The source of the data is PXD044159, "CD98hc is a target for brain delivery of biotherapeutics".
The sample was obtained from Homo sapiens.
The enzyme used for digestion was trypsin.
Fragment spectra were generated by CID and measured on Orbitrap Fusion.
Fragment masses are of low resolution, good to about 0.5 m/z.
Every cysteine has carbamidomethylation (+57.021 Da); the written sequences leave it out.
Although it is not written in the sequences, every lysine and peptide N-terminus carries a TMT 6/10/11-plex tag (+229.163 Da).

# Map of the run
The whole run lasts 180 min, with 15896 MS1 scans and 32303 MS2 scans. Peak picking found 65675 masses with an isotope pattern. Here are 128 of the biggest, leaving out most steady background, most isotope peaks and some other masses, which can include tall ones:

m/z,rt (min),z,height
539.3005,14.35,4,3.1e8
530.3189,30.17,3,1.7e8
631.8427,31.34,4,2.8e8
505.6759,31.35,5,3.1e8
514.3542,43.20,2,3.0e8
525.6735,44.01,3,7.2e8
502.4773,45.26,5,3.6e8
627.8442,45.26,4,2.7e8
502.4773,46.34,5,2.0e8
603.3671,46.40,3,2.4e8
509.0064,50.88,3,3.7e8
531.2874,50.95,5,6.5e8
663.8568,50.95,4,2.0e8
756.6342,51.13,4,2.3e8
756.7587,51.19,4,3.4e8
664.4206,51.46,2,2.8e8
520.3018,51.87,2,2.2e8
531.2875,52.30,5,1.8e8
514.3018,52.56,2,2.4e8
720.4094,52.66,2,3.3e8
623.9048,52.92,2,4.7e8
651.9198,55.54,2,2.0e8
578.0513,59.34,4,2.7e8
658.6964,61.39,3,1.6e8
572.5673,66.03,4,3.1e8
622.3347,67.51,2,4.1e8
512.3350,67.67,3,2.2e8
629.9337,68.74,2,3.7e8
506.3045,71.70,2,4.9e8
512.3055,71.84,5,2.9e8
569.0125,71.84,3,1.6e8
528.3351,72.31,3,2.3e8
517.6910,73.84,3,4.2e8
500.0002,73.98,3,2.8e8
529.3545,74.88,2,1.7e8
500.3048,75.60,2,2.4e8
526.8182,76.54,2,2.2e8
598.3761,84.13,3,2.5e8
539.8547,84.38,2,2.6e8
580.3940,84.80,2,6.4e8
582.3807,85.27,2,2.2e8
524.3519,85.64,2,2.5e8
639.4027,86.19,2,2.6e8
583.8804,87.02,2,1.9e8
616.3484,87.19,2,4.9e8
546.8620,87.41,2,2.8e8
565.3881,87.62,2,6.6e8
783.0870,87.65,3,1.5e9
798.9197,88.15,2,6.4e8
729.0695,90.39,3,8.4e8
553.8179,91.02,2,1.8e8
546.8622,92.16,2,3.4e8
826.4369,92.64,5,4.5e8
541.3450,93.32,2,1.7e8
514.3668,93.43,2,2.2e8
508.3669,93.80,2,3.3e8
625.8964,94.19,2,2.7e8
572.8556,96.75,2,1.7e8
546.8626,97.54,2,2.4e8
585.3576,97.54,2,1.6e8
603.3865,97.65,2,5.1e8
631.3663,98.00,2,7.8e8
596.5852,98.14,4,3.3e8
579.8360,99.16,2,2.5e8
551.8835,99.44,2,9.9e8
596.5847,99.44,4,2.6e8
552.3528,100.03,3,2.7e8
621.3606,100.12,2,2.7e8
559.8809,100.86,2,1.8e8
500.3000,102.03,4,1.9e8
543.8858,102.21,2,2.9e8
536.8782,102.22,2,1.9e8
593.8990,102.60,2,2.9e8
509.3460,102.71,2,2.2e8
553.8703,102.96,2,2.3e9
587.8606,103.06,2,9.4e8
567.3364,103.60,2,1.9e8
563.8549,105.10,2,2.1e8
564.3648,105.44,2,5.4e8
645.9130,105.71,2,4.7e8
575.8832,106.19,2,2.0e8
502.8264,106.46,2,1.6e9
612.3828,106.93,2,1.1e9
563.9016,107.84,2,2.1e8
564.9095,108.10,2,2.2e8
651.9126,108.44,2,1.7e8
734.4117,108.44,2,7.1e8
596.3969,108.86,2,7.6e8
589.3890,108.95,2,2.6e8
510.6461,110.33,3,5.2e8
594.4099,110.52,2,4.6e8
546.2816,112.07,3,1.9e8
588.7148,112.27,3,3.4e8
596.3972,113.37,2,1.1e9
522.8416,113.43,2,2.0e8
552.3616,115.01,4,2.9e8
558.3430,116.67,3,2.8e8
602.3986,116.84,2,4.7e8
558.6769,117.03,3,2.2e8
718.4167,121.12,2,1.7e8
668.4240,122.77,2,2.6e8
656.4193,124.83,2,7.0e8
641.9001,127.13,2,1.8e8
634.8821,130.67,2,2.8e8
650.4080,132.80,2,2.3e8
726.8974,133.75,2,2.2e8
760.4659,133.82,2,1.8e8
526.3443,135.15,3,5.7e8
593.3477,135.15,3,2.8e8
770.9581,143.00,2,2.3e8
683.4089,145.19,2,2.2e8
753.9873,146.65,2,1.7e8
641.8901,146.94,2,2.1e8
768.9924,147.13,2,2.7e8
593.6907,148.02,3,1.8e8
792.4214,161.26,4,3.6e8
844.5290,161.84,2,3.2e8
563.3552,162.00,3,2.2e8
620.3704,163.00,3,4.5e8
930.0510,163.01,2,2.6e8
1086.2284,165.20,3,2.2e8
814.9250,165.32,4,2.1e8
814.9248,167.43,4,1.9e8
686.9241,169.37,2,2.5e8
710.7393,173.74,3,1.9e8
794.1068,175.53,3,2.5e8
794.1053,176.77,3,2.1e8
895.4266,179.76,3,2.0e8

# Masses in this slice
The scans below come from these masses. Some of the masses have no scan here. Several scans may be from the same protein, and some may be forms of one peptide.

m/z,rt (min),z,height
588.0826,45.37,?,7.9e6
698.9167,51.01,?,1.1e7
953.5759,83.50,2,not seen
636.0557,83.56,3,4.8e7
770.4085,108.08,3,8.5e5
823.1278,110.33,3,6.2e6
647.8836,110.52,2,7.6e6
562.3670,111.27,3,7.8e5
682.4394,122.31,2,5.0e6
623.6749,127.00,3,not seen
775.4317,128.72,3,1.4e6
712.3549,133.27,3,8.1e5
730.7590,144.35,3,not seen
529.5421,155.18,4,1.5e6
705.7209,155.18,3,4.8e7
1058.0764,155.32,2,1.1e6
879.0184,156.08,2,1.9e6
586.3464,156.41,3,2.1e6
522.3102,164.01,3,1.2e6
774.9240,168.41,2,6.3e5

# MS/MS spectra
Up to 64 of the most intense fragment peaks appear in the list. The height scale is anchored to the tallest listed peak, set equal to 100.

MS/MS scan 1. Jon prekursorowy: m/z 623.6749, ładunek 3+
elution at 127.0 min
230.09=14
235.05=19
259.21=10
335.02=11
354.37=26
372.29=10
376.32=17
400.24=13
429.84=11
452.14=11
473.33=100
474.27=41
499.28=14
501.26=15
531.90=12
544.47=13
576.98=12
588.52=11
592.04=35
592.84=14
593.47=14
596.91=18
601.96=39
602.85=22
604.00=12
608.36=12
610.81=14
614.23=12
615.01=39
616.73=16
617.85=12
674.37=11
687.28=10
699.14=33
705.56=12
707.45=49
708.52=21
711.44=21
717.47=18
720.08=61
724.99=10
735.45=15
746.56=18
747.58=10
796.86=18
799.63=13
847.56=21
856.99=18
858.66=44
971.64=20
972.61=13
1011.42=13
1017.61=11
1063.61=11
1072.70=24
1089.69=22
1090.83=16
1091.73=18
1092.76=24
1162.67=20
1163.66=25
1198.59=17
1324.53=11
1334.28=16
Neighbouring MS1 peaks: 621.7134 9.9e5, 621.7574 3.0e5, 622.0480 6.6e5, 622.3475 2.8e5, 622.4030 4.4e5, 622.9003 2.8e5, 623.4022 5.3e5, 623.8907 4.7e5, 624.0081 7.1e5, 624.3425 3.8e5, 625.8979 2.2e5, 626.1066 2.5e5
Fragment assignments: 259.21 (a1), 354.37 (y4 2+), 372.29 (a2), 376.32 (y1), 400.24 (b2), 452.14 (b5 2+), 473.33 (y2), 474.27 (y2 isotope), 576.98 (y7 2+), 699.14 (b9 2+), 707.45 (y4), 708.52 (y4 isotope), 717.47 (b4), 735.45 (y9 2+), 1063.61 (b6), 1162.67 (b7)
Proposed sequence: GIWMWCVPHPK [almost certain]
Protein: Guanylate-binding protein 2 (GBP2, P32456) (or a close relative)

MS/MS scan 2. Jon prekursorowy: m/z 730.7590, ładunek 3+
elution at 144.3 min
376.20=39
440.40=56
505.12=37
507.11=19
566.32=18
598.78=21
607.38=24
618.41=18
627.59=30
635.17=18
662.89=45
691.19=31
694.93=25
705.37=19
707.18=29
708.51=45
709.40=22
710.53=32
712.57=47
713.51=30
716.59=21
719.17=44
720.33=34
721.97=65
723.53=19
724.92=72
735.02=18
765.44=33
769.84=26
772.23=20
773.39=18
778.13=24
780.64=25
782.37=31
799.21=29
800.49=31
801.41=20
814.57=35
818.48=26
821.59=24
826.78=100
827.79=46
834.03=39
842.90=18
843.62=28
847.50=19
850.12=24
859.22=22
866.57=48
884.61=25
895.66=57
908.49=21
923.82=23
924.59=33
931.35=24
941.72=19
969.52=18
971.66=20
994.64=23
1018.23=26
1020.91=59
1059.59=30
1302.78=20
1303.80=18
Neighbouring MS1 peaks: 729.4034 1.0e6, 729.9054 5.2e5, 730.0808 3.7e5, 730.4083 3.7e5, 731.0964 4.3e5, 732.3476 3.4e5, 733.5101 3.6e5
Fragment assignments: 376.20 (y1), 566.32 (y7 2+), 598.78 (b8 2+), 618.41 (y3), 662.89 (b9 2+), 705.37 (b4), 724.92 (prec-H2O 3+), 765.44 (y4), 778.13 (b11-H2O 2+), 800.49 (b5-H2O), 818.48 (b5), 843.62 (b12 2+), 866.57 (y5), 908.49 (b13 2+), 924.59 (y13 2+), 994.64 (y6), 1059.59 (b7)
Proposed sequence: LQSFLLQHQTFLEK [almost certain]
Protein: Nesprin-1 (SYNE1, Q8NF91)

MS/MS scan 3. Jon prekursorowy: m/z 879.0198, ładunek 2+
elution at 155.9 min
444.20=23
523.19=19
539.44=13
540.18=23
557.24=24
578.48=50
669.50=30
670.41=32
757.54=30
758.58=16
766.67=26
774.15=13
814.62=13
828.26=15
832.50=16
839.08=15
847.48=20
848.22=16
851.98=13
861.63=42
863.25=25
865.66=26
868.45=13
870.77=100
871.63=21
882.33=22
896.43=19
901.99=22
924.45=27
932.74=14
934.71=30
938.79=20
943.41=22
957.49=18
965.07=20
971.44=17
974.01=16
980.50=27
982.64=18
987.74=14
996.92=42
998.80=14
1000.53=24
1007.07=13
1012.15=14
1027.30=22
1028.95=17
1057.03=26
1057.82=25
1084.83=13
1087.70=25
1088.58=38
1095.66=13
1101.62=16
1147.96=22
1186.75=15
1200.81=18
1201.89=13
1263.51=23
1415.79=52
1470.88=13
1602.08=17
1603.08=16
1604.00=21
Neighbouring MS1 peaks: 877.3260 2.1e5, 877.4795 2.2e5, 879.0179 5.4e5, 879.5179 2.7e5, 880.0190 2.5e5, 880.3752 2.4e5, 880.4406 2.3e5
Fragment assignments: 444.20 (y4 or b2), 557.24 (b3), 670.41 (b4), 757.54 (b5), 758.58 (b5 isotope), 870.77 (prec-NH3 2+), 1000.53 (y8)
Proposed sequence: LTLLSNQWQGVIR [almost certain]
Protein: Nesprin-1 (SYNE1, Q8NF91)

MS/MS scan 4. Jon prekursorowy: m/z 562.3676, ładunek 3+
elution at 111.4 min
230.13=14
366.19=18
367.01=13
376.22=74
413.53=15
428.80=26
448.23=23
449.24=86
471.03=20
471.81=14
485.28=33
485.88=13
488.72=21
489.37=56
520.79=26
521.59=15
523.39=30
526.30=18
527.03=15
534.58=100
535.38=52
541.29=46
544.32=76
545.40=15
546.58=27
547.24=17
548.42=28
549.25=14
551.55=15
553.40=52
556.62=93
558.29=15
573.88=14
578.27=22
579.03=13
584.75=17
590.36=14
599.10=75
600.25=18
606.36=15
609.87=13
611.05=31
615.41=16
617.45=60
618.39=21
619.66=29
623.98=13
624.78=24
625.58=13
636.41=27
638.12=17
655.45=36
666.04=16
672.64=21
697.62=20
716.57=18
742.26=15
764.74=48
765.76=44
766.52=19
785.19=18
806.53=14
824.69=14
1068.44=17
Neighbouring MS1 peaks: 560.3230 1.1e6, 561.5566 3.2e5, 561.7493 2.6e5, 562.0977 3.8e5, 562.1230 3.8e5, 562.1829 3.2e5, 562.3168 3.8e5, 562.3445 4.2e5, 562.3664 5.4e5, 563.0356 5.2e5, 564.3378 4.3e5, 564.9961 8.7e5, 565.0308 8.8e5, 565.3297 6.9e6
Fragment assignments: 376.22 (y1), 428.80 (b5 2+), 485.28 (b6 2+), 489.37 (y2), 556.62 (prec-H2O 3+), 599.10 (b8 2+), 617.45 (y3), 618.39 (y3 isotope), 655.45 (b9 2+), 716.57 (y4)
Proposed sequence: RLPYPLVQIK [almost certain]
Protein: Cadherin-15 (CDH15, P55291)

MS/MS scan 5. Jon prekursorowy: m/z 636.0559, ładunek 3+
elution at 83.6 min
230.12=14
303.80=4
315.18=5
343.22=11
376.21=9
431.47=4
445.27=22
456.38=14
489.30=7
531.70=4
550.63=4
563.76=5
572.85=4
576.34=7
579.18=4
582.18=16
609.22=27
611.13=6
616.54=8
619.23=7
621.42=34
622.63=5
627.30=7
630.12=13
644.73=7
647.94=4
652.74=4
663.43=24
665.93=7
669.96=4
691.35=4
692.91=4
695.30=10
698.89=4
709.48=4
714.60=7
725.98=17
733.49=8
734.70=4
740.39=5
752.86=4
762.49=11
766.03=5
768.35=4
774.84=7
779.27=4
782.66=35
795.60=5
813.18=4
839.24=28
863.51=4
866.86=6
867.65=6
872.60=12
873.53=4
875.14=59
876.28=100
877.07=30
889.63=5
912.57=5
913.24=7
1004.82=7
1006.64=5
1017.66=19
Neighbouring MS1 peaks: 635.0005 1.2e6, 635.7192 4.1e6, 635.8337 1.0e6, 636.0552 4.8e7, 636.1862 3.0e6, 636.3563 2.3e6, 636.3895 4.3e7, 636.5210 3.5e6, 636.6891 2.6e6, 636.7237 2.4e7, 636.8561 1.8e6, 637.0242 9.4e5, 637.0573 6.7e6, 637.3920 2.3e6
Fragment assignments: 343.22 (b1), 376.21 (y1), 445.27 (b5 2+), 456.38 (b2), 489.30 (y2), 572.85 (b8 2+), 576.34 (y3), 630.12 (prec-H2O 3+), 663.43 (y4), 665.93 (b10 2+), 709.48 (b11 2+), 725.98 (y11 2+), 733.49 (b4), 762.49 (y5), 766.03 (b12 2+), 782.66 (y12 2+), 863.51 (y6), 872.60 (b5-NH3), 873.53 (b5-NH3 isotope), 889.63 (b5), 1017.66 (y8)
Proposed sequence: LLYNRPGTVSSLK [almost certain]
Protein: Protein DEK (DEK, P35659)

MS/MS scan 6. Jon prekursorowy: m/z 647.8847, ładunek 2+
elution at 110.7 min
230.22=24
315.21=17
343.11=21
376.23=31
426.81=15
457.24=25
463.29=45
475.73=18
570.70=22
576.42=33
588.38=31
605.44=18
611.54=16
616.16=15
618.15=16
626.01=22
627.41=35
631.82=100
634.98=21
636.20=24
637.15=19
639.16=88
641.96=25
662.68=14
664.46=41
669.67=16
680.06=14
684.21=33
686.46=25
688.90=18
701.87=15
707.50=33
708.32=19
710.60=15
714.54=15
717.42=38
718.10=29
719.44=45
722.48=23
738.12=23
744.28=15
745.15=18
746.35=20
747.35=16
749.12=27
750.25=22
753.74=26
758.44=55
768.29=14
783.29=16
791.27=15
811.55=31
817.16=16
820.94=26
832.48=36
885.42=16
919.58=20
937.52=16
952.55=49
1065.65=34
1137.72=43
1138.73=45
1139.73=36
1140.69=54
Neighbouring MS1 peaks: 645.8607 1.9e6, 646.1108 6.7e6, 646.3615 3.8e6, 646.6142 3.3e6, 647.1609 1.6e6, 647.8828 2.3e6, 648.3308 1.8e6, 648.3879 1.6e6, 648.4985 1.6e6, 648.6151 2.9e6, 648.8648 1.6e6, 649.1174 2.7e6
Fragment assignments: 315.21 (a1), 376.23 (y1), 457.24 (b2), 463.29 (y2), 576.42 (y3), 588.38 (b3), 639.16 (prec-H2O 2+), 707.50 (y4), 708.32 (y4 isotope), 719.44 (b4), 832.48 (b5), 919.58 (b6), 952.55 (y6)
Proposed sequence: LNMMLSK [almost certain]
Protein: Nesprin-1 (SYNE1, Q8NF91)

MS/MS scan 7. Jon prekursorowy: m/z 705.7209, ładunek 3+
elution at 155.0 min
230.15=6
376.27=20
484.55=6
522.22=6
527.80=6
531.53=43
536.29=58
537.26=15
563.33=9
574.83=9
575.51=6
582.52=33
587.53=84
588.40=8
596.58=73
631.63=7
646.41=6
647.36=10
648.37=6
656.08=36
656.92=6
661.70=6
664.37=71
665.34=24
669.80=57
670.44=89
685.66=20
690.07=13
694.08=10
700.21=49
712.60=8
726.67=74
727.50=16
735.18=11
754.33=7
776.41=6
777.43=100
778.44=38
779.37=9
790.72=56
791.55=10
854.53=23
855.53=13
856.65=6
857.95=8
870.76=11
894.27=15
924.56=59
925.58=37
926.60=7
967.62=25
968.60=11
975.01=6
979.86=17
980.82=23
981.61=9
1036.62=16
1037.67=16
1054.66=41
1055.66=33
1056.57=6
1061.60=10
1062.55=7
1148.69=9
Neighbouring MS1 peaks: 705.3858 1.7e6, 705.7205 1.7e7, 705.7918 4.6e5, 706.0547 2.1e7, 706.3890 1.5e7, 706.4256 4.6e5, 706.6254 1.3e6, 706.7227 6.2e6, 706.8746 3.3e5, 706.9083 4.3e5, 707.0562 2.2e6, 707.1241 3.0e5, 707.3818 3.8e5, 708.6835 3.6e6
Fragment assignments: 376.27 (y1), 484.55 (b6 2+), 527.80 (b7 2+), 531.53 (y6 2+), 536.29 (y2), 537.26 (y2 isotope), 563.33 (b3), 574.83 (y7 2+), 587.53 (b8-H2O 2+), 596.58 (b8 2+ or y12 3+), 631.63 (y8 2+), 646.41 (y3-H2O), 647.36 (y3-NH3), 648.37 (y3-NH3 isotope), 664.37 (y3), 665.34 (y3 isotope), 669.80 (b9 2+), 726.67 (b10 2+), 777.43 (y4), 778.44 (y4 isotope), 790.72 (b11 2+), 854.53 (b5), 855.53 (b5 isotope), 870.76 (b12 2+), 894.27 (y12 2+), 924.56 (y5), 925.58 (y5 isotope), 967.62 (b6), 968.60 (b6 isotope), 1036.62 (b7-H2O), 1054.66 (b7), 1055.66 (b7 isotope), 1061.60 (y6), 1062.55 (y6 isotope), 1148.69 (y7)
Proposed sequence: VSFYQLSHFLQCK [almost certain]
Protein: Sarcoplasmic/endoplasmic reticulum calcium ATPase 2 (ATP2A2, P16615)

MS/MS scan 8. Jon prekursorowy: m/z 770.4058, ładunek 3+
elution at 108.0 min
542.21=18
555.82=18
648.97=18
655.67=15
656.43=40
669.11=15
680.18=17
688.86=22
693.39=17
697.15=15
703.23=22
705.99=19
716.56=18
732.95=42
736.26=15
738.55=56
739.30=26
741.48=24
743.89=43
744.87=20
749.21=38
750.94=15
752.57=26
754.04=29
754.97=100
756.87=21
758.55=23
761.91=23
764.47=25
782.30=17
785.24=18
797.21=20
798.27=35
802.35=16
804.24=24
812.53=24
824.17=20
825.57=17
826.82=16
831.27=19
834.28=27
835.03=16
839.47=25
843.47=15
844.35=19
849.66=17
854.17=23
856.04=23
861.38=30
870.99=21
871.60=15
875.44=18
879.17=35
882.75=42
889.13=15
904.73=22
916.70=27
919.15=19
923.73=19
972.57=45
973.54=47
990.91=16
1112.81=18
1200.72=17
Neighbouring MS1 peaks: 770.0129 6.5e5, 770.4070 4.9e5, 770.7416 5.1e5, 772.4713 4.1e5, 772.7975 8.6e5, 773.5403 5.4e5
Fragment assignments: 655.67 (y14 2+), 669.11 (b9 2+), 716.56 (y8), 732.95 (b11 2+), 797.21 (b12 2+), 825.57 (b13 2+), 839.47 (b5), 844.35 (y9), 854.17 (b14 2+), 882.75 (b15 2+), 972.57 (y11)
Proposed sequence: VFLSYCSLHGAQGGGLASVR via the M+1 peak [about even]; VFLSYCSLHGAQ[Deamidated]GGGLASVR [about even]
Protein: DmX-like protein 2 (DMXL2, Q8TDJ6)

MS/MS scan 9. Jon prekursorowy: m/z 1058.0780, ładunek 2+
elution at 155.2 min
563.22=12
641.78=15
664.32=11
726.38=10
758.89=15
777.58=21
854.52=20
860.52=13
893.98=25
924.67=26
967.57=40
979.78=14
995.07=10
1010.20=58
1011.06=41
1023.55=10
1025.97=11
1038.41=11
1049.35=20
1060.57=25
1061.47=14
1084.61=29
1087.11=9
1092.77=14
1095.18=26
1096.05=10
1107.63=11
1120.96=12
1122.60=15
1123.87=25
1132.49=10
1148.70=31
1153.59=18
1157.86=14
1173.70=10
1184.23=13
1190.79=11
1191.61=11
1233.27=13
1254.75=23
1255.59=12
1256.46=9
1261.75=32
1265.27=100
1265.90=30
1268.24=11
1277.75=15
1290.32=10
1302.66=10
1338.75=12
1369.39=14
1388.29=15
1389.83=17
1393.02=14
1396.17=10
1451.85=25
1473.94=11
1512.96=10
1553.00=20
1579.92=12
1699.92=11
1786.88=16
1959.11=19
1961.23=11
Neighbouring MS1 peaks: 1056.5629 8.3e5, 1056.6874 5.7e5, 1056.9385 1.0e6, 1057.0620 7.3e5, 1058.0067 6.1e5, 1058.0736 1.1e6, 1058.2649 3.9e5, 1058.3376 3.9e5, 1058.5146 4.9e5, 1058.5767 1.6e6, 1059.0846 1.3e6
The same neutral mass as scan 7, in a different charge state and at about the same time. Shared peaks include scan 7's b5, b6, y3, y4, y5, y7 and y12 2+.
Fragment assignments: 664.32 (y3), 726.38 (b4), 777.58 (y4), 854.52 (b5), 893.98 (y12 2+), 924.67 (y5), 967.57 (b6), 1049.35 (prec-H2O 2+), 1148.70 (y7), 1173.70 (b8-H2O), 1191.61 (b8), 1261.75 (y8), 1338.75 (b9), 1389.83 (y9), 1451.85 (b10), 1553.00 (y10), 1579.92 (b11), 1699.92 (y11), 1786.88 (y12)
Proposed sequence: VSFYQLSHFLQCK [almost certain]
Protein: Sarcoplasmic/endoplasmic reticulum calcium ATPase 2 (ATP2A2, P16615)

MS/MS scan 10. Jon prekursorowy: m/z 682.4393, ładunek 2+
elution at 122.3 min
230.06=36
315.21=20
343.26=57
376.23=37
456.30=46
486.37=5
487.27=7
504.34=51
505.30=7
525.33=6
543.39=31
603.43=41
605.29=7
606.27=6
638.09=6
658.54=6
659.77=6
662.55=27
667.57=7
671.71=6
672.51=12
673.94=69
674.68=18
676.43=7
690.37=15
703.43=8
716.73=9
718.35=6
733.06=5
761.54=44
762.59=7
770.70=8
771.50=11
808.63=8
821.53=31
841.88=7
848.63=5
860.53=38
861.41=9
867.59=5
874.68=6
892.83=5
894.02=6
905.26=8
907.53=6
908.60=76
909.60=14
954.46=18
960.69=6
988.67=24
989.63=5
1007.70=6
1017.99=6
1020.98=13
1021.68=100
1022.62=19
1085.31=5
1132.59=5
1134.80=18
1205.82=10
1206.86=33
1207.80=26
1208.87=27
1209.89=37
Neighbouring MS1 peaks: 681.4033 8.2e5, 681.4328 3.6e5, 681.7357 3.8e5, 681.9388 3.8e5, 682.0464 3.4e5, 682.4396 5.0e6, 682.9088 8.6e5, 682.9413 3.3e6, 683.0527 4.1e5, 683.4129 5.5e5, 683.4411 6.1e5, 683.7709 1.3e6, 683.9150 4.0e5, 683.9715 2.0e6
Fragment assignments: 315.21 (a1), 343.26 (b1), 376.23 (y1), 456.30 (b2), 486.37 (y2-H2O), 487.27 (y2-NH3), 504.34 (y2), 505.30 (y2 isotope), 525.33 (b3-H2O), 543.39 (b3), 603.43 (y3), 662.55 (a4), 672.51 (b4-H2O), 690.37 (b4), 761.54 (b5), 762.59 (b5 isotope), 821.53 (y5), 860.53 (b6), 861.41 (b6 isotope), 908.60 (y6), 909.60 (y6 isotope), 960.69 (a7), 988.67 (b7), 989.63 (b7 isotope), 1021.68 (y7), 1022.62 (y7 isotope)
Proposed sequence: IISFAVQK [almost certain]
Protein: Nesprin-1 (SYNE1, Q8NF91)

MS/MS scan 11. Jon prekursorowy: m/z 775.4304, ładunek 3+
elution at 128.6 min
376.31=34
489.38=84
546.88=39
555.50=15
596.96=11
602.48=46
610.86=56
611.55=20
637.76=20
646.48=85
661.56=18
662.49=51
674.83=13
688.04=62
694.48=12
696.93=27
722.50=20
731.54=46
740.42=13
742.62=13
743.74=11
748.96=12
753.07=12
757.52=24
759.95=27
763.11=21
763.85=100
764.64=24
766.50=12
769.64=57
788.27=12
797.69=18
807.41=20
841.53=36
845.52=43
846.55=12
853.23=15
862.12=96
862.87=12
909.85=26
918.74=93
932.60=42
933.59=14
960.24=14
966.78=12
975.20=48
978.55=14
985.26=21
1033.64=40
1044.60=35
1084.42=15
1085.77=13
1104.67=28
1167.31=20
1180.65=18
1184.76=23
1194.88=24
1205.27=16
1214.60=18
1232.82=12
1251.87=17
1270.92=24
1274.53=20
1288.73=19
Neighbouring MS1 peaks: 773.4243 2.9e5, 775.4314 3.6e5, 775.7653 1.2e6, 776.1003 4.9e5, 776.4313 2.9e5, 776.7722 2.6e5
Fragment assignments: 376.31 (y1), 489.38 (y2), 546.88 (b7 2+), 602.48 (y3), 610.86 (b8 2+), 646.48 (b9 2+), 688.04 (b10-H2O 2+), 694.48 (b4), 696.93 (b10 2+), 731.54 (y4), 740.42 (b11 2+), 742.62 (y11 2+), 769.64 (prec-H2O 3+), 797.69 (b12 2+), 841.53 (b5), 845.52 (y5), 846.55 (y5 isotope), 862.12 (b13 2+), 918.74 (b14 2+), 932.60 (y6), 933.59 (y6 isotope), 975.20 (b15 2+), 978.55 (b6), 1033.64 (y7), 1104.67 (y8), 1232.82 (y9)
Proposed sequence: GFLFFHNQATSNEIIK [almost certain]
Protein: Olfactomedin-like protein 1 (OLFML1, Q6UWY5)

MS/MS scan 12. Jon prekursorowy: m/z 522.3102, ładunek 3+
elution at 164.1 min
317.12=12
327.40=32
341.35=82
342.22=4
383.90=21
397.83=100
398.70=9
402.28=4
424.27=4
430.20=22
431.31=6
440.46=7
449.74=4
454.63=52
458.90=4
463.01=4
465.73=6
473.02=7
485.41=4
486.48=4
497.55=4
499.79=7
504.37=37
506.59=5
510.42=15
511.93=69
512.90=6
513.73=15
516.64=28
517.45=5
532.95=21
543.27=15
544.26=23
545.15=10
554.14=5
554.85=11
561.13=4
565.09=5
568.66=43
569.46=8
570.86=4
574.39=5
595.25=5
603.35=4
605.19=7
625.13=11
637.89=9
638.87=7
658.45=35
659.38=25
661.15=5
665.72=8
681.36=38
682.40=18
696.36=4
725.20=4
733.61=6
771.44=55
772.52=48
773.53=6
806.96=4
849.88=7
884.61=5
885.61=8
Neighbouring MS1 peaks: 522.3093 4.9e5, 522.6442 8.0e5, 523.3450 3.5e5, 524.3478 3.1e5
Fragment assignments: 317.12 (y3), 341.35 (b3 2+ or y9 3+), 383.90 (y10 3+), 397.83 (b4 2+), 430.20 (y4), 431.31 (y4 isotope), 454.63 (b5 2+), 511.93 (b6 2+), 516.64 (prec-H2O 3+), 543.27 (y5), 544.26 (b2), 545.15 (b2 isotope), 568.66 (b7 2+), 625.13 (b8 2+), 658.45 (y6), 681.36 (b3), 682.40 (b3 isotope), 771.44 (y7), 884.61 (y8)
Proposed sequence: WQHLLDLIAAR [almost certain]
Protein: Nesprin-1 (SYNE1, Q8NF91)

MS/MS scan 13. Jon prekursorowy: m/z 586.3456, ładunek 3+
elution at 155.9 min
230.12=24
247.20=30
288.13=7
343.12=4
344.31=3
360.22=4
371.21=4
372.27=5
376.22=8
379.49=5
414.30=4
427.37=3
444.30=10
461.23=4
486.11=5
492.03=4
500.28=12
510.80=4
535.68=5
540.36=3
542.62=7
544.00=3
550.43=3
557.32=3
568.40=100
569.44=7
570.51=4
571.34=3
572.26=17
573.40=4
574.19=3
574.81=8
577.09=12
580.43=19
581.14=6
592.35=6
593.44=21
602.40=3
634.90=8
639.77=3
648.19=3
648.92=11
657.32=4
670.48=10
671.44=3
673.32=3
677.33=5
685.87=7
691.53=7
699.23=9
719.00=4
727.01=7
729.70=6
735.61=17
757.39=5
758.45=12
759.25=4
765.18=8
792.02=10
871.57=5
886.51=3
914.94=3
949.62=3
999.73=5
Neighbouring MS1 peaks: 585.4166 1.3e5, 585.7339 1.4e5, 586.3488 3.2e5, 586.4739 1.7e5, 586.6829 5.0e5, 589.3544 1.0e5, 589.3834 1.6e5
Fragment assignments: 288.13 (y2), 444.30 (y4 or b2), 500.28 (b7 2+), 557.32 (b3), 572.26 (y5), 573.40 (y5 isotope), 580.43 (prec-H2O 3+), 593.44 (b8 2+), 670.48 (b4), 671.44 (b4 isotope), 685.87 (b10 2+), 735.61 (b11 2+), 758.45 (y6), 792.02 (b12 2+), 871.57 (b6), 886.51 (y7), 999.73 (b7)
Proposed sequence: LTLLSNQWQGVIR [almost certain]
Protein: Nesprin-1 (SYNE1, Q8NF91)

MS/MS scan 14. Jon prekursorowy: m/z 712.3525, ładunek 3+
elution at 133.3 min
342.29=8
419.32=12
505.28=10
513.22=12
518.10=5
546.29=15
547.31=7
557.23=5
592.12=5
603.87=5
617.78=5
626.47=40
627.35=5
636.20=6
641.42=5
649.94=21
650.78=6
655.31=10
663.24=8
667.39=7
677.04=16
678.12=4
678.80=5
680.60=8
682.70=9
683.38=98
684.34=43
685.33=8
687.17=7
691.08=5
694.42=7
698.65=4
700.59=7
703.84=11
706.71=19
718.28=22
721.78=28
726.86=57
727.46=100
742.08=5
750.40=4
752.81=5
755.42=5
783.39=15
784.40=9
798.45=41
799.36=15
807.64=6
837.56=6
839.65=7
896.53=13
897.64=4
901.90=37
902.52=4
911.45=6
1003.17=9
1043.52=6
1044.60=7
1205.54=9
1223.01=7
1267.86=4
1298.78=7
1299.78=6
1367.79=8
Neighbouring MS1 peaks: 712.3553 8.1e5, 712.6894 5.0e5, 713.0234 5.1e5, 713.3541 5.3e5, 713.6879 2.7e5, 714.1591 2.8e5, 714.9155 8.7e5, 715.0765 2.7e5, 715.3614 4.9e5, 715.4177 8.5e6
Fragment assignments: 342.29 (b4 2+), 419.32 (b6 2+ or a2), 505.28 (y4), 546.29 (b3), 547.31 (b3 isotope), 636.20 (y5), 649.94 (y11 2+), 655.31 (a4), 677.04 (b11 2+), 683.38 (b4), 684.34 (b4 isotope), 706.71 (prec-H2O 3+), 726.86 (y13 2+), 750.40 (b12 2+), 783.39 (y6), 784.40 (y6 isotope), 837.56 (b6), 896.53 (y7), 897.64 (y7 isotope), 1043.52 (y8), 1298.78 (y11), 1299.78 (y11 isotope)
Proposed sequence: CGVHPGPGTFLFMGWSR [almost certain]
Protein: Meteorin (METRN, Q9UJH8)

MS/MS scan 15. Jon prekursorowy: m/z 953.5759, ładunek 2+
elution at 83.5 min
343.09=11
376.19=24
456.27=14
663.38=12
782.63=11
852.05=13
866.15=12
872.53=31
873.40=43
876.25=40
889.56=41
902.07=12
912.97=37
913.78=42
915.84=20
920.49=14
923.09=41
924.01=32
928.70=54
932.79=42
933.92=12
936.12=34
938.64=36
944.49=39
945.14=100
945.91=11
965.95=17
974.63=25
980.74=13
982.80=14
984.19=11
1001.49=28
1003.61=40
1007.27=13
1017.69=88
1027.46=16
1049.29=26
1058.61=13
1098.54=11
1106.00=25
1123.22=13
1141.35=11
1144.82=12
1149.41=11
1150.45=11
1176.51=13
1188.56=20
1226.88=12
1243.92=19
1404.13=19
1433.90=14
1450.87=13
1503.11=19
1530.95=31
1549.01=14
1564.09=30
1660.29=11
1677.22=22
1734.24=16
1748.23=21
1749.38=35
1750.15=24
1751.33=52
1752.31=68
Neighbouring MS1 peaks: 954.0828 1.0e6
The same neutral mass as scan 5, in a different charge state and at about the same time. The peaks in common include that scan's b1, b2, b5, y1, y4, y8 and y12 2+.
Fragment assignments: 343.09 (b1), 376.19 (y1), 456.27 (b2), 663.38 (y4), 782.63 (y12 2+), 872.53 (b5-NH3), 889.56 (b5), 920.49 (y7), 944.49 (prec-H2O 2+), 1017.69 (y8), 1144.82 (b8), 1226.88 (b9-NH3), 1243.92 (b9), 1433.90 (y11-NH3), 1450.87 (y11), 1530.95 (b12), 1564.09 (y12)
Proposed sequence: LLYNRPGTVSSLK [almost certain]
Protein: Protein DEK (DEK, P35659)

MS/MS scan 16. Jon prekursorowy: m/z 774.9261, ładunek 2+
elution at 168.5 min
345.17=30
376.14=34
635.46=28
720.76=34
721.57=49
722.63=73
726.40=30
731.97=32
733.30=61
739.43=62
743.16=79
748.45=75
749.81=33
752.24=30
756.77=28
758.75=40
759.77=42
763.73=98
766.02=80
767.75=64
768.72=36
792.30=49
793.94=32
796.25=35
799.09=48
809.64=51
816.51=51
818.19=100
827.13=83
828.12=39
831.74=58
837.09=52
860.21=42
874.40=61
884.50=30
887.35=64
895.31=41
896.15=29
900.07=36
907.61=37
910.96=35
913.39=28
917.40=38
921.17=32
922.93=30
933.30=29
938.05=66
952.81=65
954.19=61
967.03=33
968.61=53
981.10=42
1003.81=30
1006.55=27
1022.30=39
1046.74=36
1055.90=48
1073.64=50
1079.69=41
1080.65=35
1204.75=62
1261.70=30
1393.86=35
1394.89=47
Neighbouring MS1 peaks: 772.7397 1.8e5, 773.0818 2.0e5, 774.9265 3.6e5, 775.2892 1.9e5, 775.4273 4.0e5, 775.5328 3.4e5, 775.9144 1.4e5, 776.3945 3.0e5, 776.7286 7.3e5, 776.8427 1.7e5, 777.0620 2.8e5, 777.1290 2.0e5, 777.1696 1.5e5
Fragment assignments: 345.17 (b1 or y3), 733.30 (b4), 766.02 (prec-H2O 2+), 816.51 (y8), 887.35 (y9), 933.30 (b6), 1046.74 (b7), 1073.64 (y10), 1204.75 (y11), 1261.70 (b10)
Proposed sequence: DMWASLLSAGIR [highly likely]
Protein: Nesprin-1 (SYNE1, Q8NF91)

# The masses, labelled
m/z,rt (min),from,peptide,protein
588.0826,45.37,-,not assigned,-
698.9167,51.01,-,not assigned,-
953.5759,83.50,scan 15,LLYNRPGTVSSLK,DEK
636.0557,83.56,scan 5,LLYNRPGTVSSLK,DEK
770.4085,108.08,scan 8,VFLSYCSLHGAQGGGLASVR via the M+1 peak (uncertain),DMXL2
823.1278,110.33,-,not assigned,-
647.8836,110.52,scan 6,LNMMLSK,SYNE1
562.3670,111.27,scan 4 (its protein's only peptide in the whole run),RLPYPLVQIK,CDH15 (rests on one peptide)
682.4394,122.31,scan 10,IISFAVQK,SYNE1
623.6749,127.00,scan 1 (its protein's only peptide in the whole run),GIWMWCVPHPK,GBP2 (or a close relative) (rests on one peptide)
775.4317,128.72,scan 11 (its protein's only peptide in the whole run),GFLFFHNQATSNEIIK,OLFML1 (rests on one peptide)
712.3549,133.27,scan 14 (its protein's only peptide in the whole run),CGVHPGPGTFLFMGWSR,METRN (rests on one peptide)
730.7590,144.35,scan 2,LQSFLLQHQTFLEK,SYNE1
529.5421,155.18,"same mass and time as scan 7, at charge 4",VSFYQLSHFLQCK,ATP2A2
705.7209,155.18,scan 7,VSFYQLSHFLQCK,ATP2A2
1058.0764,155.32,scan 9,VSFYQLSHFLQCK,ATP2A2
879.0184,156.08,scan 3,LTLLSNQWQGVIR,SYNE1
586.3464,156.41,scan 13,LTLLSNQWQGVIR,SYNE1
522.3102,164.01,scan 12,WQHLLDLIAAR,SYNE1
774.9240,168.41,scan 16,DMWASLLSAGIR,SYNE1

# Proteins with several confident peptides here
- Scans 2, 3, 6, 10, 12, 13 and 16: 6 peptides of Nesprin-1 (SYNE1, Q8NF91). These scans cover residues 3121-3127, 3368-3379, 6651-6658, 7451-7464, 7537-7549 and 7866-7876 of its 8797 residues.